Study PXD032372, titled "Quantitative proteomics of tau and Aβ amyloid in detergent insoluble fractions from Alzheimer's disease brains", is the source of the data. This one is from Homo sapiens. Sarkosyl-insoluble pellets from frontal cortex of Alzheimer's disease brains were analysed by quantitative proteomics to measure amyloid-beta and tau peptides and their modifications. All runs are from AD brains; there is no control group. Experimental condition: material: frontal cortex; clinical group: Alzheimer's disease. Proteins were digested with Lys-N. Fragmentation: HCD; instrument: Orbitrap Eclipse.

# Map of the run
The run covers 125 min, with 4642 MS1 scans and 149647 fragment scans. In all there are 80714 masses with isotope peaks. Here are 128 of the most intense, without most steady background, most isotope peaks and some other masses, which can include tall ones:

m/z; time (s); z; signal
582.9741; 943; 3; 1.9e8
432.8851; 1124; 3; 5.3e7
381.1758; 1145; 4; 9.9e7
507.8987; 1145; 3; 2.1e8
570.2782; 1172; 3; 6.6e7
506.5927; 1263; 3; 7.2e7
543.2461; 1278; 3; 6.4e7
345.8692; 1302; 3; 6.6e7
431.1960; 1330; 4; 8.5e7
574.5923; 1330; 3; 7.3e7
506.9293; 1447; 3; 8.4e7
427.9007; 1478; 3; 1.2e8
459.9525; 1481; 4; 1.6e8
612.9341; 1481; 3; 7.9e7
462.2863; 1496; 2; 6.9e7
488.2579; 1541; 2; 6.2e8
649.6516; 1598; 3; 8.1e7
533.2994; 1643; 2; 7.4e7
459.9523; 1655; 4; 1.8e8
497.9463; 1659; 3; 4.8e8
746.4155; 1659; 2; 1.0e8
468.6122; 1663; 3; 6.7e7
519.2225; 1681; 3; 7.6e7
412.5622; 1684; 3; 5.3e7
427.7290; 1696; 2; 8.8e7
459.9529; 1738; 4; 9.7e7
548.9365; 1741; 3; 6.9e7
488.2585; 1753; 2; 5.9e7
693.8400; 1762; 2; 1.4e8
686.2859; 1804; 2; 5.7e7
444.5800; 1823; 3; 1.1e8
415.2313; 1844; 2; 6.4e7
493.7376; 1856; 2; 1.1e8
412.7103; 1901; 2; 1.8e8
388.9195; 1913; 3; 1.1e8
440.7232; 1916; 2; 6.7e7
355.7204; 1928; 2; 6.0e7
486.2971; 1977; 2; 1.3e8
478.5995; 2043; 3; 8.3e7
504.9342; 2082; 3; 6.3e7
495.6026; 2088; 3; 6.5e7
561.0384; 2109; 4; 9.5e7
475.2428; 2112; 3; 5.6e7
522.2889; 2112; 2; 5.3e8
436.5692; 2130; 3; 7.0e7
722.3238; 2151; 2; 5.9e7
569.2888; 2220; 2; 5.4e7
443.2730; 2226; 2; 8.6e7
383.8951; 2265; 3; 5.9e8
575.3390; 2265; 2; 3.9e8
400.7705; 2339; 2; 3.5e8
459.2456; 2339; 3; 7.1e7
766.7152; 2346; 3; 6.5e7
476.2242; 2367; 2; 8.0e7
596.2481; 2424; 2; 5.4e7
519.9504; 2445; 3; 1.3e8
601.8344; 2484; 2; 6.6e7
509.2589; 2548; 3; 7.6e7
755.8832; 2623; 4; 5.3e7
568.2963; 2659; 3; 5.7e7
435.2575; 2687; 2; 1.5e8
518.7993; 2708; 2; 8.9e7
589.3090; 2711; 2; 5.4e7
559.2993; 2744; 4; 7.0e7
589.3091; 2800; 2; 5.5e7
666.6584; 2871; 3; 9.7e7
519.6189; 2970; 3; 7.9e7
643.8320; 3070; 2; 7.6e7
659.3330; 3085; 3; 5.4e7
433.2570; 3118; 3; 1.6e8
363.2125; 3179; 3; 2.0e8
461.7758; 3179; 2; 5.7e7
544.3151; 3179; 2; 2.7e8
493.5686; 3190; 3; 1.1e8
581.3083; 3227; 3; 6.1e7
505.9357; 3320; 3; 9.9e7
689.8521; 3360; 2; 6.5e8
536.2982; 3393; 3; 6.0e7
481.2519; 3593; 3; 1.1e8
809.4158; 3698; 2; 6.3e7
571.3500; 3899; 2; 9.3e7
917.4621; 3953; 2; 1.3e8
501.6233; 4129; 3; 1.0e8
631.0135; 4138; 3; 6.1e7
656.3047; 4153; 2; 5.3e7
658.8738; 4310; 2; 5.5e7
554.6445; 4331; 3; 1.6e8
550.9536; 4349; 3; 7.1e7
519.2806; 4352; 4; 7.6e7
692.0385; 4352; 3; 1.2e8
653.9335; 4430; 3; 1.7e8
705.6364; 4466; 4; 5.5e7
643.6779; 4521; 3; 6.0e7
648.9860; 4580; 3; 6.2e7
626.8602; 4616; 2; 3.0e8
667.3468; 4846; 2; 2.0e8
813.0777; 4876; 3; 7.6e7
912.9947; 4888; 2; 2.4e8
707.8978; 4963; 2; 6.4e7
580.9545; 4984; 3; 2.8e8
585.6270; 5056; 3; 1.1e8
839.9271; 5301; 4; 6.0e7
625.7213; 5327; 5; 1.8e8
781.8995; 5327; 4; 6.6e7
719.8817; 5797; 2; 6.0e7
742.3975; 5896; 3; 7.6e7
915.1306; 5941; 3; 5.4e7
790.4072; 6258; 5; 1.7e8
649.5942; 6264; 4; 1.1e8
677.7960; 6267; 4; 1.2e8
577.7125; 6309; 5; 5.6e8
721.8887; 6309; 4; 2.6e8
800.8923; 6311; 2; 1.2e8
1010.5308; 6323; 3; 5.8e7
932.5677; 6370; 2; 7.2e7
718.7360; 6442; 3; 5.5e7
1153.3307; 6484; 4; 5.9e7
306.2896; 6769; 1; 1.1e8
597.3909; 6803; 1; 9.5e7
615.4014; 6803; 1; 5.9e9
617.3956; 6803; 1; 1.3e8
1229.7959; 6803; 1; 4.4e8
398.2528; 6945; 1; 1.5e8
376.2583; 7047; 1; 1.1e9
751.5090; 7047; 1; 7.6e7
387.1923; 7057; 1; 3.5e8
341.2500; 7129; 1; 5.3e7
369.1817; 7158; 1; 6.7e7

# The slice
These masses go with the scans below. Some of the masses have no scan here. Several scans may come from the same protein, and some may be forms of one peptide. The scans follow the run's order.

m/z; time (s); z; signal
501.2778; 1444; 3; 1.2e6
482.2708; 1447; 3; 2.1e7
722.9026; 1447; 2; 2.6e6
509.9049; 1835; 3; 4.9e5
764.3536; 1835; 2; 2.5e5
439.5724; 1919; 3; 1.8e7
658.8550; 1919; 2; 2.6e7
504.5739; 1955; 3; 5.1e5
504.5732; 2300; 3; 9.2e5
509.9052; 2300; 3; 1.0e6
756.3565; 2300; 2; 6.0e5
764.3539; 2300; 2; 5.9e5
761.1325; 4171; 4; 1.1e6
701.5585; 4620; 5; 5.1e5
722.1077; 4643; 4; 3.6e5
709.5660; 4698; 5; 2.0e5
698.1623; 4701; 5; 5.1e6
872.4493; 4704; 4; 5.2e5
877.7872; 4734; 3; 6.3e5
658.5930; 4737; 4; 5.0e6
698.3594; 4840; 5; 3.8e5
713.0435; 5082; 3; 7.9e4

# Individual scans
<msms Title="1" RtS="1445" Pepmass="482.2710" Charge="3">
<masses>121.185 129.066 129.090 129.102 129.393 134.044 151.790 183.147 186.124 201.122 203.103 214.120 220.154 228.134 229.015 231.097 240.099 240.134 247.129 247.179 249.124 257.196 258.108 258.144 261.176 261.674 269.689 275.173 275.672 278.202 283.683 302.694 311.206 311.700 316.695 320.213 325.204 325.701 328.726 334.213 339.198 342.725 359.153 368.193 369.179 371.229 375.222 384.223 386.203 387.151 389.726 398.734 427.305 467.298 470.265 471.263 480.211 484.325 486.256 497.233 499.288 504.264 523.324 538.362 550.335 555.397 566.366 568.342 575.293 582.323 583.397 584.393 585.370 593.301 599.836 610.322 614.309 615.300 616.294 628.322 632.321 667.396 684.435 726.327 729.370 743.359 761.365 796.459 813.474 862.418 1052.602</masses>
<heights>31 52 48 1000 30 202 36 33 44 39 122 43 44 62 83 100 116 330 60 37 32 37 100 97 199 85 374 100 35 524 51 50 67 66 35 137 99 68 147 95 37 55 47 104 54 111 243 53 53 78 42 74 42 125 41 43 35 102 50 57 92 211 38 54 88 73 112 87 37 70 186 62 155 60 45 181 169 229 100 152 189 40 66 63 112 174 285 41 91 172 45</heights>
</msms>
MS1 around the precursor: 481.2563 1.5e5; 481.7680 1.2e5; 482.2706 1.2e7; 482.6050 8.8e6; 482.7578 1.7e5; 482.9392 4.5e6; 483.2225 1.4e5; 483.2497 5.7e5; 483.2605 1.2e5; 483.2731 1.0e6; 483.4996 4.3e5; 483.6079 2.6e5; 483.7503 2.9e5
Rank 1: KKLNVTEQEKID
Probability: 99%
Peak annotations:
129.102  b2++
240.134  internal EK-H2O
761.365  y6
375.222  y3
615.300  y5-NH3
504.264  y4
134.044  y1
632.321  y5
583.397  b5
743.359  y6-H2O
862.418  y7
614.309  y5-H2O
467.298  b4-NH3
203.103  internal TE-CO
240.099  internal EQ-H2O
566.366  b5-NH3
371.229  internal EKI
368.193  internal QEK-H2O
484.325  b4
231.097  internal TE
258.108  internal EQ
258.144  internal EK
334.213  b6-NH3++
499.288  internal QEKI
813.474  b7
387.151  internal EQE
398.734  b7-NH3++
555.397  a5
684.435  b6
228.134  internal LN
247.129  y2
342.725  b6++
386.203  internal QEK
283.683  b5-NH3++
486.256  y4-H2O
359.153  internal TEQ
599.836  b10++
186.124  internal NV-CO
214.120  internal NV
796.459  b7-NH3
201.122  internal VT
257.196  b2

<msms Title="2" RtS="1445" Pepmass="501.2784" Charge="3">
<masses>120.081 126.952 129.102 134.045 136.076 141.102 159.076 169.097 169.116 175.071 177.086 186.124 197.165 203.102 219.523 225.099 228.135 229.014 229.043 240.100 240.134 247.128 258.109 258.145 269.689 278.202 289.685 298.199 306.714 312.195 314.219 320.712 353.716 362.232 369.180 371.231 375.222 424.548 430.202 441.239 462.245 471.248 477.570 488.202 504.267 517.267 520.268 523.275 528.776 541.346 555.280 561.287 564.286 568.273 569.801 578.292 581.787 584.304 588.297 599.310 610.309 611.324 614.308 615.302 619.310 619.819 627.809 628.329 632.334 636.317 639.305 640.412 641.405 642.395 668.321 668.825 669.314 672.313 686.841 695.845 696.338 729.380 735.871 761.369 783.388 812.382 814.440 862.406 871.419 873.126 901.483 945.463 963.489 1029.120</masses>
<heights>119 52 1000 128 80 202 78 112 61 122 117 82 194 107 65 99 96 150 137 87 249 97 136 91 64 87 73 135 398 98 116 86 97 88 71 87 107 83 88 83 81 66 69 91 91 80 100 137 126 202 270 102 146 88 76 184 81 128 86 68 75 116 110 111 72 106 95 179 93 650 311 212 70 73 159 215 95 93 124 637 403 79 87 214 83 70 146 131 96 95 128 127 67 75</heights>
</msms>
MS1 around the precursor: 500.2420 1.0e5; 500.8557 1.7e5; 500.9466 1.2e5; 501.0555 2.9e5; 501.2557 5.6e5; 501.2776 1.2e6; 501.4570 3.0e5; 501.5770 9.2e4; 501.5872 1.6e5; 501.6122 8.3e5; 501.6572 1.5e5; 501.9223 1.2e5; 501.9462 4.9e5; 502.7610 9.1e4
Rank 1: (+57.02)-KKLNVTEQEKID
Probability: 45%
Alternatives: KK(+57.02)LNVTEQEKID 20%; K(+57.02)KLNVTEQEKID 10%; other 25%
Peak annotations for the leading candidate:
761.369  y6
640.412  b5
541.346  b4
862.406  y7
134.045  y1
314.219  b2
615.302  y5-NH3
614.308  y5-H2O
375.222  y3
312.195  b5-NH3++
247.128  y2
632.334  y5
504.267  y4
362.232  b6-H2O++
371.231  b6++
320.712  b5++
186.124  b1

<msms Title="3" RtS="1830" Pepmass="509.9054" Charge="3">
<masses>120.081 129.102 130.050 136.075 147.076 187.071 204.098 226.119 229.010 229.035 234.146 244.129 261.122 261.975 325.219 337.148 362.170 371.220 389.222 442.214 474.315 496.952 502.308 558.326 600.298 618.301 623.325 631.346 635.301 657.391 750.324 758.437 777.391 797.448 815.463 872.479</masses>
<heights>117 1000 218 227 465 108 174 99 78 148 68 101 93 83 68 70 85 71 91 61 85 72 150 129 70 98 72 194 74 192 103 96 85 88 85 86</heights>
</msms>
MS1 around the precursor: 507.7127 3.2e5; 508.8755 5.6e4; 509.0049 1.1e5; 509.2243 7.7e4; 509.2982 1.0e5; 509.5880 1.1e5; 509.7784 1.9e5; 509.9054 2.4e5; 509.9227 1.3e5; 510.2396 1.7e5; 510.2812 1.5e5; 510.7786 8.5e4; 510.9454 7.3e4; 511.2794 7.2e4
Rank 1: KLM(+15.99)IEM(+15.99)DGTENKS
Probability: 90%
Peak annotations:
631.346  b5
502.308  b4
750.324  y7
389.222  b3
474.315  a4
635.301  y6
234.146  y2
Likely interfering peptide: KGLSATVTGGQ, charge 2, m/z 509.78; its peaks: y1 147.076, y2 204.098, y3 261.122, y4 362.170, b6 558.326, b7 657.391, b8 758.437, b9 815.463

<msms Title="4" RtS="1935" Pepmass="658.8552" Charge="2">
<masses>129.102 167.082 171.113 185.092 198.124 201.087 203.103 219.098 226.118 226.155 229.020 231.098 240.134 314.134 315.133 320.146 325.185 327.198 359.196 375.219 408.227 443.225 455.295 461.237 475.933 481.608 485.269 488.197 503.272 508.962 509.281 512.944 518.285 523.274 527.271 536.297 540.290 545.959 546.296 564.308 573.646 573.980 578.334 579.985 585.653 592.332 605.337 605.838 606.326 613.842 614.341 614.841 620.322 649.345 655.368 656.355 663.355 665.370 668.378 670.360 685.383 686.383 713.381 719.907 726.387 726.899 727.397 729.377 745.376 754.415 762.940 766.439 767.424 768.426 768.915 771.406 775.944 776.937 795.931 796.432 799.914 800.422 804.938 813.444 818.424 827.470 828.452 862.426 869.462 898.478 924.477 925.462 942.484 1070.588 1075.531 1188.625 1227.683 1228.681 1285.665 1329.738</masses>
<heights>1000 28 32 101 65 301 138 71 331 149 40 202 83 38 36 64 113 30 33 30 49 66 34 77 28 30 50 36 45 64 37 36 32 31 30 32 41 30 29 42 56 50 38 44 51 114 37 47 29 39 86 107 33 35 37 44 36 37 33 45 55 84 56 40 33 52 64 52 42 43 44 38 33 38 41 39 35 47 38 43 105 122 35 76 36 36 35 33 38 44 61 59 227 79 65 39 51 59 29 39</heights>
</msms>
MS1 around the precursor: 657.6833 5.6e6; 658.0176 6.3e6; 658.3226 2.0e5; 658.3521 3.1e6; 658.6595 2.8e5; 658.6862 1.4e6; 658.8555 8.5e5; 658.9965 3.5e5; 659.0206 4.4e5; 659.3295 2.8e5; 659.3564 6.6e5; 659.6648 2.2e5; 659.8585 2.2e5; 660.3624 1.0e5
Against scan 1, this peptide measures about 128.10 Da lighter. Recurring here: that scan's y3 and y7. Shifted by that mass: scan 1's b5 to 455.295 (b4 here), b7 to 685.383 (b6 here).
Rank 1: KLNVTEQEKID
Probability: 90%
Peak annotations:
942.484  b8
592.332  b10++
1070.588  b9
813.444  b7
1075.531  y9
924.477  b8-H2O
925.462  b8-NH3
685.383  b6
796.432  b7-NH3
1188.625  y10
455.295  b4
862.426  y7
375.219  y3

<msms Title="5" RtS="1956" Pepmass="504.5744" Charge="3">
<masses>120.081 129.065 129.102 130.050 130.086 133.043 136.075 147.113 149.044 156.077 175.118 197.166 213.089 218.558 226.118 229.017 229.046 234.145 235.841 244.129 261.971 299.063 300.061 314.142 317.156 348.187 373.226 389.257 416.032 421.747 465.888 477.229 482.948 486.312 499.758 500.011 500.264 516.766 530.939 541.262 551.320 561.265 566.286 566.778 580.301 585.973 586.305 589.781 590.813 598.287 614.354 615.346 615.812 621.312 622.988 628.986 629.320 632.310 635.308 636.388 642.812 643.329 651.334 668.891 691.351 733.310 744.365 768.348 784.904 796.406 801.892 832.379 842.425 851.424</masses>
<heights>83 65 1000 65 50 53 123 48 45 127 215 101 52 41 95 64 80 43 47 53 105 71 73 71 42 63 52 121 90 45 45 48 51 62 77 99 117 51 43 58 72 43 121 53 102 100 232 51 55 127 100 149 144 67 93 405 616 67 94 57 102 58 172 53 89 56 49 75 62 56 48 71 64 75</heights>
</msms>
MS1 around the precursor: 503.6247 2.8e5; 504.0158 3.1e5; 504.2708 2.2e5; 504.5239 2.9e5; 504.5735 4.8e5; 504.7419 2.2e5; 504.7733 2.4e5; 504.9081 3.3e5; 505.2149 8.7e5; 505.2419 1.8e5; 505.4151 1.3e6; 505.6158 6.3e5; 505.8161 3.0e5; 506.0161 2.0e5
Compared with scan 3, this peptide measures about 15.99 Da lighter. Recurring here: that scan's y2 and y6. Moved by the same mass: scan 3's b3 to 373.226, b4 to 486.312, b5 to 615.346.
Rank 1: KLMIEM(+15.99)DGTENKS
Probability: 90%
Peak annotations:
615.346  b5
635.308  y6
348.187  y3
486.312  b4
373.226  b3
477.229  y4
234.145  y2

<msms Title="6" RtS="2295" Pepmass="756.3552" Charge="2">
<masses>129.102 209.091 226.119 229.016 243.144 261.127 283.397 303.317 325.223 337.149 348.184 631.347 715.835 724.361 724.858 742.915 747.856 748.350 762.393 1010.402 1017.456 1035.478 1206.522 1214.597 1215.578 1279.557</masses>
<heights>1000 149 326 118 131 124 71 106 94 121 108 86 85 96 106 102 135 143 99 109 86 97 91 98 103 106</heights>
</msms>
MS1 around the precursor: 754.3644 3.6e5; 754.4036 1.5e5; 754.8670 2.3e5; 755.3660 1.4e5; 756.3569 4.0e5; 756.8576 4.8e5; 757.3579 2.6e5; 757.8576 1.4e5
Rank 1: KLM(+15.99)IEMDGTENKS
Probability: 90%
Peak annotations:
1010.402  y9
348.184  y3
762.393  b6
1035.478  b9
325.223  b3-CH4SO
1206.522  y11-CH4SO
1017.456  b9-H2O
631.347  b5

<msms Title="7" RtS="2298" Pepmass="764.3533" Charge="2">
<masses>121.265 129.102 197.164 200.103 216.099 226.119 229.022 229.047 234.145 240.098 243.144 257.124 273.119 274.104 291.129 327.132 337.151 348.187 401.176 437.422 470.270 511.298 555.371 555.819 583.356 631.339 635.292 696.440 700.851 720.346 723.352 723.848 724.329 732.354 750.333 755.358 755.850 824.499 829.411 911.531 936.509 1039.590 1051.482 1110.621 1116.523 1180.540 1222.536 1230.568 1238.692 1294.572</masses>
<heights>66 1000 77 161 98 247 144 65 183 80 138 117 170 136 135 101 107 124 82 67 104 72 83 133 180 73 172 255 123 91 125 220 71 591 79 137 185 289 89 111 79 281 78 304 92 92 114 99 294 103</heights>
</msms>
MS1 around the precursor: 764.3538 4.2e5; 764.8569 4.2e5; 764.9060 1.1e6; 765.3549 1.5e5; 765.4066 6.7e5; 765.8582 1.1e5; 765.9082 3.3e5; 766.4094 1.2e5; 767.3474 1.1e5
Same neutral mass as scan 3, at another charge, but 8 min later. Shared peaks include that scan's b5, y2, y6 and y7.
Rank 1: KLM(+15.99)IEM(+15.99)DGTENKS
Probability: 99%
Peak annotations:
732.354  precursor-CH4SO++
755.850  precursor-NH3++
234.145  y2
635.292  y6
755.358  precursor-H2O++
348.187  y3
1294.572  b11
1230.568  b11-CH4SO
1180.540  b10
1116.523  b10-CH4SO
829.411  b7-CH4SO
750.333  y7
1051.482  b9
631.339  b5

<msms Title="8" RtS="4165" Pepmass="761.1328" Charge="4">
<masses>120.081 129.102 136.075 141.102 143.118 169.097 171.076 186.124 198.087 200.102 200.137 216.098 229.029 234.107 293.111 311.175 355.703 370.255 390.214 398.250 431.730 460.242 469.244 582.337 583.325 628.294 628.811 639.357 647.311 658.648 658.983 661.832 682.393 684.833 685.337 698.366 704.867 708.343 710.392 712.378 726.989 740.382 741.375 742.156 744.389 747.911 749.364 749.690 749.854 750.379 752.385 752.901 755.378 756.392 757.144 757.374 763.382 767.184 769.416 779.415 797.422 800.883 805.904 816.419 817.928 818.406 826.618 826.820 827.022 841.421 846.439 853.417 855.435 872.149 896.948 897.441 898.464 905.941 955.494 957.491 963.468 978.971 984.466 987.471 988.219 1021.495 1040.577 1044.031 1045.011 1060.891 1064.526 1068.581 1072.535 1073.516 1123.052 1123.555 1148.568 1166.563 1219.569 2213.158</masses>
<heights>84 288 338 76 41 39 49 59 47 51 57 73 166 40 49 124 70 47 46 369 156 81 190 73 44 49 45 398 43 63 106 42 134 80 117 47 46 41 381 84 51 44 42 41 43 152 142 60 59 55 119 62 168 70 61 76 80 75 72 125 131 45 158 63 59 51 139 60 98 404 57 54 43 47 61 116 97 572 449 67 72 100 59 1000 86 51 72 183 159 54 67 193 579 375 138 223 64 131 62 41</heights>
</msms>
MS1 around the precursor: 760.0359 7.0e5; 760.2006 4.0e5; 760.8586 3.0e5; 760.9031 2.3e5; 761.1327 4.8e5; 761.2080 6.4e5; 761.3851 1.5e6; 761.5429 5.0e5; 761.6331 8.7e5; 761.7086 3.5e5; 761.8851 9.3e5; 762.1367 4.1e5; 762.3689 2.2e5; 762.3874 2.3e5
Rank 1: RAAVPSGASTGIYEALELRDNDKTRYMG
Probability: 99%
Peak annotations:
987.471  y16++
1072.535  y18++
905.941  y15++
955.494  b11
841.421  y14++
639.357  b7
710.392  b8
398.250  b4
136.075  immonium Y
1123.555  y19++ isotope
1068.581  b12
469.244  b11-H2O++
1044.031  y17++
755.378  y6
805.904  y13++
749.364  y12++
1123.052  y19++
1166.563  y20++
797.422  b9
779.415  b9-H2O
311.175  b7-H2O++
685.337  y11++ isotope
897.441  y15-NH3++
658.983  y16+++ isotope
978.971  y16-NH3++
898.464  b10
684.833  y11++
582.337  b6
216.098  internal SGA
1040.577  a12
355.703  b8++
658.648  y16+++
896.948  y15-H2O++
984.466  y8
628.294  y10++
293.111  internal YE
370.255  a4
198.087  internal SGA-H2O
390.214  b9-H2O++

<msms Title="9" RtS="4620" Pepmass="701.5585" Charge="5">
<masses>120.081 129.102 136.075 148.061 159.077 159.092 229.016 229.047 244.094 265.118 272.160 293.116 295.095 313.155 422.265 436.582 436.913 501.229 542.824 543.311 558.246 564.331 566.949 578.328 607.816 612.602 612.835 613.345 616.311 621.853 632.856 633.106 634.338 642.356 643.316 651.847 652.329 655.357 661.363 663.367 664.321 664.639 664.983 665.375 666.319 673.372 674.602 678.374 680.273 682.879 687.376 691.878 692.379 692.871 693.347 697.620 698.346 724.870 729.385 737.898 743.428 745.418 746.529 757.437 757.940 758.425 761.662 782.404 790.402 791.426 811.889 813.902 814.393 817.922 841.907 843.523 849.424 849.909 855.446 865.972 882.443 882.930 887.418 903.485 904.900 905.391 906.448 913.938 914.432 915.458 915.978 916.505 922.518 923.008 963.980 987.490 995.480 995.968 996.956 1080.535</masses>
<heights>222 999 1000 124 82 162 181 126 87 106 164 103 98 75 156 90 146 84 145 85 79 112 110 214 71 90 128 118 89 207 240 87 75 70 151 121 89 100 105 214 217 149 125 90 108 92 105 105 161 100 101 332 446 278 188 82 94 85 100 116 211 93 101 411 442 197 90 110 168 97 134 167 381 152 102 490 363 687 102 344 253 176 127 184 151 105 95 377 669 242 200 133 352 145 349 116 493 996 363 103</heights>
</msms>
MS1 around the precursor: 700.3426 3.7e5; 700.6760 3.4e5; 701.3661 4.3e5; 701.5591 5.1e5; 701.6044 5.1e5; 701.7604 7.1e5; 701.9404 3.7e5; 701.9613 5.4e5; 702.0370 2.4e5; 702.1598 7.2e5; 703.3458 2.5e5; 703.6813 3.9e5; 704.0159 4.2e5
Rank 1: KGLFRAAVPSGASTGIYEALELRDNDKTRYM(+15.99)G picked at isotope +1
Probability: 45%
Alternatives: KGLFRAAVPSGASTGIYEALELRDN(+0.98)DKTRYM(+15.99)G 30%; other 25%
Peak annotations for the leading candidate:
136.075  immonium Y
914.432  y15++ isotope
995.480  y16++
843.523  b8
692.379  b15-NH3++
757.940  b16++ isotope
757.437  b16++
913.938  y15++
849.424  y14++
691.878  b15-H2O++
120.081  immonium F
663.367  b14-H2O++
578.328  b12++
621.853  b13++
903.485  b18++
813.902  y13++
272.160  internal TGI
422.265  b8++
542.824  b11++
612.835  b13-H2O++
887.418  y24+++
613.345  b13-NH3++
1080.535  y18++
501.229  internal PSGAST
159.077  y2-CH4SO
558.246  y9++
313.155  internal PSGA

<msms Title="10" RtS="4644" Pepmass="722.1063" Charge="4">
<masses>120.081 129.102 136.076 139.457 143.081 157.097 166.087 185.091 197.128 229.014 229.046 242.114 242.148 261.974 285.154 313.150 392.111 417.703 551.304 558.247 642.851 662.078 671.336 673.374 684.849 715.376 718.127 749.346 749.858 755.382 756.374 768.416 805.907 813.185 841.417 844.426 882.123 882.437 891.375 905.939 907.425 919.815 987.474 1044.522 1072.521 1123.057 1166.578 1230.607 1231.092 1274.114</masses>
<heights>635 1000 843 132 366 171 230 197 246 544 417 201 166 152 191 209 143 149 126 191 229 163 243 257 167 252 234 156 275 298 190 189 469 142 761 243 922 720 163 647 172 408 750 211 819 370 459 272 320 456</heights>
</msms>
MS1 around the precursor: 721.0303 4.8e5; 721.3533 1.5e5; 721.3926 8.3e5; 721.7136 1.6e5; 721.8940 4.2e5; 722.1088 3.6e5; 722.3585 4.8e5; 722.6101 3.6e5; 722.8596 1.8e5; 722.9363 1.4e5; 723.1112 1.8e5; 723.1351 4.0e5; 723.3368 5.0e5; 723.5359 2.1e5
Relative to scan 8, this peptide measures about 156.11 Da lighter. Recurring here: scan 8's y11++, y13++, y14++, y15++, y16++, y18++, y19++ and y20++. Moved by the same mass: scan 8's b4 to 242.148 (b3 here).
Rank 1: AAVPSGASTGIYEALELRDNDKTRYMG
Probability: 99%
Peak annotations:
136.076  immonium Y
1072.521  y18++
841.417  y14++
987.474  y16++
905.939  y15++
805.907  y13++
1166.578  y20++
1274.114  y23++
1123.057  y19++
143.081  b2
755.382  y6
1230.607  y22++
197.128  internal VP
313.150  internal PSGA
242.114  internal PSG
185.091  internal PS
157.097  internal PS-CO
684.849  y11++
242.148  b3
749.346  y12++

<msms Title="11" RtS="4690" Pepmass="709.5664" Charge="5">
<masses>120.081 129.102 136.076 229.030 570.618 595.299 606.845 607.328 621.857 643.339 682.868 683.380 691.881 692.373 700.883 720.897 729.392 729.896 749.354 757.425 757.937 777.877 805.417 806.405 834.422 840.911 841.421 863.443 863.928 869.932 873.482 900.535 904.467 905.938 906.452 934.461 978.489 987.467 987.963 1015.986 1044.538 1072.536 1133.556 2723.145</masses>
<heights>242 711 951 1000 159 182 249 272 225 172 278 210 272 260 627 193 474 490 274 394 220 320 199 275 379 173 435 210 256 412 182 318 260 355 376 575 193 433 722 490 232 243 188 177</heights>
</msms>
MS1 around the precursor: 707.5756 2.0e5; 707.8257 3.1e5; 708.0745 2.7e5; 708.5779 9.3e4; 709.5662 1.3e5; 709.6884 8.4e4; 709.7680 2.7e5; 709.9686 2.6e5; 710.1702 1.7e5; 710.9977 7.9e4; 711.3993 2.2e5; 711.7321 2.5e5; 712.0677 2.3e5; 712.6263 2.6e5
Rank 1: KGLFRAAVPSGASTGIYEALELRDNDK(+57.02)TRYMG
Probability: 10%
Alternatives: KGLFRAAVPSGASTGIYEALELRDND(+57.02)KTRYMG 10%; KGLFRAAVPSGASTGIYEALELRD(+57.02)NDKTRYMG 10%; KGLFRAAVPSGASTGIYEALE(+57.02)LRDNDKTRYMG 5%; other 65%
Peak annotations for the leading candidate:
136.076  immonium Y
700.883  b15++
934.461  y15++
1015.986  y16++
869.932  y14++
757.425  b16++
834.422  y13++
777.877  y12++
691.881  b15-H2O++
692.373  b15-NH3++
1072.536  y17++
120.081  immonium F
621.857  b13++

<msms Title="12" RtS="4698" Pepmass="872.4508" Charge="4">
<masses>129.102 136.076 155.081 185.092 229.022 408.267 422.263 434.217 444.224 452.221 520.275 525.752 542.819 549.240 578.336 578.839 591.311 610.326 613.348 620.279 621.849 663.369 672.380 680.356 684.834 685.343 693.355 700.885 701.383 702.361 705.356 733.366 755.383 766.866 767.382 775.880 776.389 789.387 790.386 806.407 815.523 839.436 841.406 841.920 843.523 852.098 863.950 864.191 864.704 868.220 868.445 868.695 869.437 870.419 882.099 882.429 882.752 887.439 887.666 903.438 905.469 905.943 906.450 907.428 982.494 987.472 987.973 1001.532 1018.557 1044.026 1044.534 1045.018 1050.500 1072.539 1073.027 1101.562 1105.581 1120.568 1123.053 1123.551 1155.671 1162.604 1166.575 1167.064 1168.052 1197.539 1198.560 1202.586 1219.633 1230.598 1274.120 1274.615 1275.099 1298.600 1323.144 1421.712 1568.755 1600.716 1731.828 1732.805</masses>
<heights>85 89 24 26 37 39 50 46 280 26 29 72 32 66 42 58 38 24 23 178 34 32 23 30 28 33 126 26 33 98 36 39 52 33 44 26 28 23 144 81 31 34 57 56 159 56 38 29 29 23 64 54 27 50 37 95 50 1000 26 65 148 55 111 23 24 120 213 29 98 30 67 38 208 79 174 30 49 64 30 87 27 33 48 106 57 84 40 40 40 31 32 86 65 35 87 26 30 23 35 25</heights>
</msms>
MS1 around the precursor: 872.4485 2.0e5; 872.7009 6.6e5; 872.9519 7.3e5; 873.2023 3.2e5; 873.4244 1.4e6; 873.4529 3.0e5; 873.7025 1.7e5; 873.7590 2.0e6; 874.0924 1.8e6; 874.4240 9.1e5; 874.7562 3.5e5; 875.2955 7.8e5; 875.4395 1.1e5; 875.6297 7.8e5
Compared with scan 8, the neutral mass is about 445.27 Da heavier. Recurring here: scan 8's y11++, y14++, y15++, y16++, y17++, y18++, y19++ and y20++. Shifted by that mass, divided by the ion's charge: that scan's b4 to 843.523 (b8 here), b8 to 1155.671 (b12 here), b8++ to 578.336 (b12++ here).
Rank 1: KGLFRAAVPSGASTGIYEALELRDNDKTRYMG
Probability: 90%
Peak annotations:
987.973  y16++ isotope
843.523  b8
987.472  y16++
906.450  y15++ isotope
882.429  y24+++ isotope
136.076  immonium Y
1274.615  y23++ isotope
1072.539  y18++
1044.534  y17++ isotope
578.839  b12++ isotope
841.406  y14++
905.943  y15++
755.383  y6
870.419  y7
422.263  b8++
1166.575  y20++
578.336  b12++
882.099  y24+++
621.849  b13++
701.383  b15++ isotope
663.369  b14-H2O++
1274.120  y23++
542.819  b11++
1230.598  y22++
815.523  a8
1123.053  y19++
1044.026  y17++
684.834  y11++
1155.671  b12
700.885  b15++
613.348  b13-NH3++
672.380  b14++
Likely interfering peptide: KDLYANTVLSGGTTM(+15.99)YPGIADRMQ, charge 3, m/z 873.42; its peaks: y3 434.217, b4 520.275, b5 591.311, b6 705.356, y6 733.366, y7 790.386, b7 806.407, y8 887.439, b9 1018.557, y9 1050.500, y10 1197.539, b12 1219.633, y11 1298.600, y15 1600.716, b16 1731.828

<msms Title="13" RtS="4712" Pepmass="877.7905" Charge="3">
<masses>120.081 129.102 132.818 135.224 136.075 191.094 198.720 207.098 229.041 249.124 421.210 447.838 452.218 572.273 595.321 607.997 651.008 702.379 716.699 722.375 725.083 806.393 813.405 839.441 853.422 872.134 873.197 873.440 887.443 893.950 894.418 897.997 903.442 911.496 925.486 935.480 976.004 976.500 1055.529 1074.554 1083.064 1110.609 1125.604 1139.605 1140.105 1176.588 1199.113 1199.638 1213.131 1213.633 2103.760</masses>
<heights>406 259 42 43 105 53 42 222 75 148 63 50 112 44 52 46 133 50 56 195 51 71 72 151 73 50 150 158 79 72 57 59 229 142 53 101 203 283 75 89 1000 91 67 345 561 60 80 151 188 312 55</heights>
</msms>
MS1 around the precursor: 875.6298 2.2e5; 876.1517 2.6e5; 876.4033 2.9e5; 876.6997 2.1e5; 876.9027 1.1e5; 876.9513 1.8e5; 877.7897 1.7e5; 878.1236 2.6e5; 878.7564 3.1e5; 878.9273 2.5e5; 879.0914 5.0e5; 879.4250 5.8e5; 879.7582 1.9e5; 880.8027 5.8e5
Rank 1: KIHAREIFDSRGNPTVEVDLFTS
Probability: 90%
Peak annotations:
1083.064  b19++
1140.105  b20++ isotope
120.081  immonium F
1139.605  b20++
1213.633  b21++ isotope
976.500  b17++ isotope
207.098  y2
976.004  b17++
1213.131  b21++
911.496  b16++
1110.609  b9
1074.554  b19-NH3++

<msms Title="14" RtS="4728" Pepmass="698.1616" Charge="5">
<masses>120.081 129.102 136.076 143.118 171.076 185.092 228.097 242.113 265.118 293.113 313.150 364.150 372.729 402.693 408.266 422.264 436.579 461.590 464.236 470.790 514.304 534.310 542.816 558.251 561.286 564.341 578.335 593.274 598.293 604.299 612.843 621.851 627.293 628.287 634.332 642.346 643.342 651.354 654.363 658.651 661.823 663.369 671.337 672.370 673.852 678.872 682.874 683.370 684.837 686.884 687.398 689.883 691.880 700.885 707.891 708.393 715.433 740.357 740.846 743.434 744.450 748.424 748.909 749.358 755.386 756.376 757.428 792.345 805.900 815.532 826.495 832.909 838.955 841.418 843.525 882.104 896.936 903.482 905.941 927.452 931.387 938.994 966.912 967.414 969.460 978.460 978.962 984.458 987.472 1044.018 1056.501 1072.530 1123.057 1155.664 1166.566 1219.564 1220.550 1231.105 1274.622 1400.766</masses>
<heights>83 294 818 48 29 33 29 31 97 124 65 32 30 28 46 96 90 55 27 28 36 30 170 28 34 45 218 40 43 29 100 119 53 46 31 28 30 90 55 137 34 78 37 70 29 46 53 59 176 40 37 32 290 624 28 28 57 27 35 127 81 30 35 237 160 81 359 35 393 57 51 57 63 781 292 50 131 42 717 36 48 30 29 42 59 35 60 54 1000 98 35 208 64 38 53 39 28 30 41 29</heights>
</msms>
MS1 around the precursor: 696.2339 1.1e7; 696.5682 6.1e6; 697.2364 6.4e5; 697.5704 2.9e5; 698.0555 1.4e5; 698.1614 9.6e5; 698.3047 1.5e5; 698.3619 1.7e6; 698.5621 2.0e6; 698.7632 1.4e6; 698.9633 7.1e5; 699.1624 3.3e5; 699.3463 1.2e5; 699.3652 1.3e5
Same neutral mass as scan 12, in a different charge state and at about the same time. The peaks in common include that scan's y14++, y15++, y16++, y17++, y18++, y19++, y20++ and y24+++.
Rank 1: KGLFRAAVPSGASTGIYEALELRDNDKTRYMG
Probability: 99%
Peak annotations:
987.472  y16++
136.076  immonium Y
841.418  y14++
905.941  y15++
700.885  b15++
805.900  y13++
757.428  b16++
843.525  b8
691.880  b15-H2O++
749.358  y12++
578.335  b12++
1072.530  y18++
684.837  y11++
542.816  b11++
755.386  y6
658.651  y16+++
896.936  y15-H2O++
293.113  internal YE
621.851  b13++
612.843  b13-H2O++
1044.018  y17++
265.118  internal YE-CO
422.264  b8++
120.081  immonium F
744.450  b7
663.369  b14-H2O++
672.370  b14++
313.150  internal PSGA
1123.057  y19++
838.955  b17++
978.962  y16-NH3++
832.909  y14-NH3++
984.458  y8
1166.566  y20++
627.293  y5
826.495  b8-NH3
882.104  y24+++
903.482  b18++
1155.664  b12
514.304  b10++
740.846  y12-NH3++
978.460  y16-H2O++
748.909  b16-NH3++
561.286  y14+++
185.092  internal PS
364.150  internal YEA
242.113  internal PSG
938.994  b19++
748.424  b16-H2O++
372.729  b7++
534.310  b11-NH3++
1400.766  b15
604.299  y15+++
470.790  b9++
740.357  y12-H2O++

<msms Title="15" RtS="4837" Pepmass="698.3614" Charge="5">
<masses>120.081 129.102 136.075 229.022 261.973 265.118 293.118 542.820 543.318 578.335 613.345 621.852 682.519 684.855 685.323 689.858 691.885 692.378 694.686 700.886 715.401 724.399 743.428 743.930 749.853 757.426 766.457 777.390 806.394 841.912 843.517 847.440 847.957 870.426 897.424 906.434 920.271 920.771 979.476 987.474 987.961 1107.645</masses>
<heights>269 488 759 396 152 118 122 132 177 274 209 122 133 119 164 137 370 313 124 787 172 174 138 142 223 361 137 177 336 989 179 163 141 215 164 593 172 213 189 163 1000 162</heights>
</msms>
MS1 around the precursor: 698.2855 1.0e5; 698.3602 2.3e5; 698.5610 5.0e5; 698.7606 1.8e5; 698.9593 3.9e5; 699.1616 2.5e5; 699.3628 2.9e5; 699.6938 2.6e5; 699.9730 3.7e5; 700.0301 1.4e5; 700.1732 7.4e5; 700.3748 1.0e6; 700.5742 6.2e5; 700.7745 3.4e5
Against scan 12, the neutral mass is about 1.00 Da heavier. Shared peaks include that scan's b8, b11++, b12++, b13++ and b15++. Moved by the same mass, divided by the ion's charge: scan 12's y11++ to 685.323, y14++ to 841.912, y15++ to 906.434, y16++ to 987.961.
Rank 1: KGLFRAAVPSGASTGIYEALELRDN(+0.98)DKTRYMG
Probability: 75%
Alternatives: other 25%
Peak annotations:
987.961  y16++
841.912  y14++
700.886  b15++
136.075  immonium Y
906.434  y15++
691.885  b15-H2O++
757.426  b16++
806.394  y13++
692.378  b15-NH3++
578.335  b12++
120.081  immonium F
749.853  y12++
613.345  b13-NH3++
843.517  b8
543.318  b11++ isotope
685.323  y11++
897.424  y15-H2O++
542.820  b11++
621.852  b13++

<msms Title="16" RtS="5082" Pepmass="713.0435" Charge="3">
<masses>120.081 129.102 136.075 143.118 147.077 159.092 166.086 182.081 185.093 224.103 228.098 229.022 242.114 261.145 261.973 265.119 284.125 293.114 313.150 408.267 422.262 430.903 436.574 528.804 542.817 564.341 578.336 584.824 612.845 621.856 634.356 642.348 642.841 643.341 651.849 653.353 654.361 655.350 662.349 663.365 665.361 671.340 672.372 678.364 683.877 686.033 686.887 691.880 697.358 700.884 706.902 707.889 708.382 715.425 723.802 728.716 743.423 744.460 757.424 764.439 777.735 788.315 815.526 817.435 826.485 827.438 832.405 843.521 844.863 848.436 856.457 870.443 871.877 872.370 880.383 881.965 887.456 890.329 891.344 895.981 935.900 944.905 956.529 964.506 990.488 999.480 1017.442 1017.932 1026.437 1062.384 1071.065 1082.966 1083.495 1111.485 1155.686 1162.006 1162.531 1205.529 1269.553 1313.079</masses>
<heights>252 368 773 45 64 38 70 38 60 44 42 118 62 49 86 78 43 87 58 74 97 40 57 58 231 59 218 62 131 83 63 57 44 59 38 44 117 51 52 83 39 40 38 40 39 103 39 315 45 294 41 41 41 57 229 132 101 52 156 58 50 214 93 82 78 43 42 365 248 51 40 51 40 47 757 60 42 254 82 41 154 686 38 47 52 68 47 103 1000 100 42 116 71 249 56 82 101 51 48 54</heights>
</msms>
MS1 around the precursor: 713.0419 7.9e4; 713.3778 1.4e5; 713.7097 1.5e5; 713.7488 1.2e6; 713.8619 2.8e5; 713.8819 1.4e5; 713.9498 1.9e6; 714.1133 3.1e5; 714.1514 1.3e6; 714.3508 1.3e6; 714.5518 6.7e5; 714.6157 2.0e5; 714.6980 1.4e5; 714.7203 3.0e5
Against scan 14, this peptide measures about 1349.66 Da lighter. Shared peaks include that scan's b8++, b11++, b12, b12++, b13++, b14++, b15++ and b16++.
Rank 1: KGLFRAAVPSGASTGIYEALE
Probability: 90%
Peak annotations:
136.075  immonium Y
843.521  b8
691.880  b15-H2O++
700.884  b15++
120.081  immonium F
542.817  b11++
578.336  b12++
757.424  b16++
612.845  b13-H2O++
422.262  b8++
815.526  a8
663.365  b14-H2O++
621.856  b13++
826.485  b8-NH3
242.114  internal PSG
313.150  internal PSGA
1155.686  b12
744.460  b7
261.145  y2
224.103  internal PSG-H2O
672.372  b14++

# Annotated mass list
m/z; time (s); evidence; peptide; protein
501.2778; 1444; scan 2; (+57.02)-KKLNVTEQEKID (only a guess); ENO1, if the peptide is right
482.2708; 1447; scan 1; KKLNVTEQEKID; ENO1
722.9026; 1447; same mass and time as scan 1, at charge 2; KKLNVTEQEKID; ENO1
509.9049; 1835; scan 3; KLM(+15.99)IEM(+15.99)DGTENKS; ENO1
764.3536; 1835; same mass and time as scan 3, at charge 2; KLM(+15.99)IEM(+15.99)DGTENKS; ENO1
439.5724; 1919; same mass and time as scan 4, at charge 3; KLNVTEQEKID; ENO1
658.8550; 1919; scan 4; KLNVTEQEKID; ENO1
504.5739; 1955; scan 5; KLMIEM(+15.99)DGTENKS; ENO1
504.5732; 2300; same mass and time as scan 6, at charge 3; KLM(+15.99)IEMDGTENKS; ENO1
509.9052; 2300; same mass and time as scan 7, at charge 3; KLM(+15.99)IEM(+15.99)DGTENKS; ENO1
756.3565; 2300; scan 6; KLM(+15.99)IEMDGTENKS; ENO1
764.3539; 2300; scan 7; KLM(+15.99)IEM(+15.99)DGTENKS; ENO1
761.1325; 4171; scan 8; RAAVPSGASTGIYEALELRDNDKTRYMG; ENO1
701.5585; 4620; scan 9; KGLFRAAVPSGASTGIYEALELRDNDKTRYM(+15.99)G picked at isotope +1 (only a guess); ENO1, if the peptide is right
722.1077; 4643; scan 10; AAVPSGASTGIYEALELRDNDKTRYMG; ENO1
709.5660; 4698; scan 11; KGLFRAAVPSGASTGIYEALELRDNDK(+57.02)TRYMG (only a guess); ENO1, if the peptide is right
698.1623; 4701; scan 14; KGLFRAAVPSGASTGIYEALELRDNDKTRYMG; ENO1
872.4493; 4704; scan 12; KGLFRAAVPSGASTGIYEALELRDNDKTRYMG; ENO1
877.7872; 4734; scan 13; KIHAREIFDSRGNPTVEVDLFTS; ENO1
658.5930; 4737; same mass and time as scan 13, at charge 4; KIHAREIFDSRGNPTVEVDLFTS; ENO1
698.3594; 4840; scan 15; KGLFRAAVPSGASTGIYEALELRDN(+0.98)DKTRYMG (uncertain); ENO1, if the peptide is right
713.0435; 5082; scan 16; KGLFRAAVPSGASTGIYEALE; ENO1 (or a close relative)

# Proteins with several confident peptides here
- Scans 1, 3, 4, 5, 6, 7, 8, 10, 12, 13, 14 and 16: 8 peptides of Alpha-enolase (ENO1, P06733). These scans cover residues 5-59 and 80-104 of its 434 residues. 1 of the peptides could also come from a close relative. Scans 2, 9, 11 and 15 may belong here too.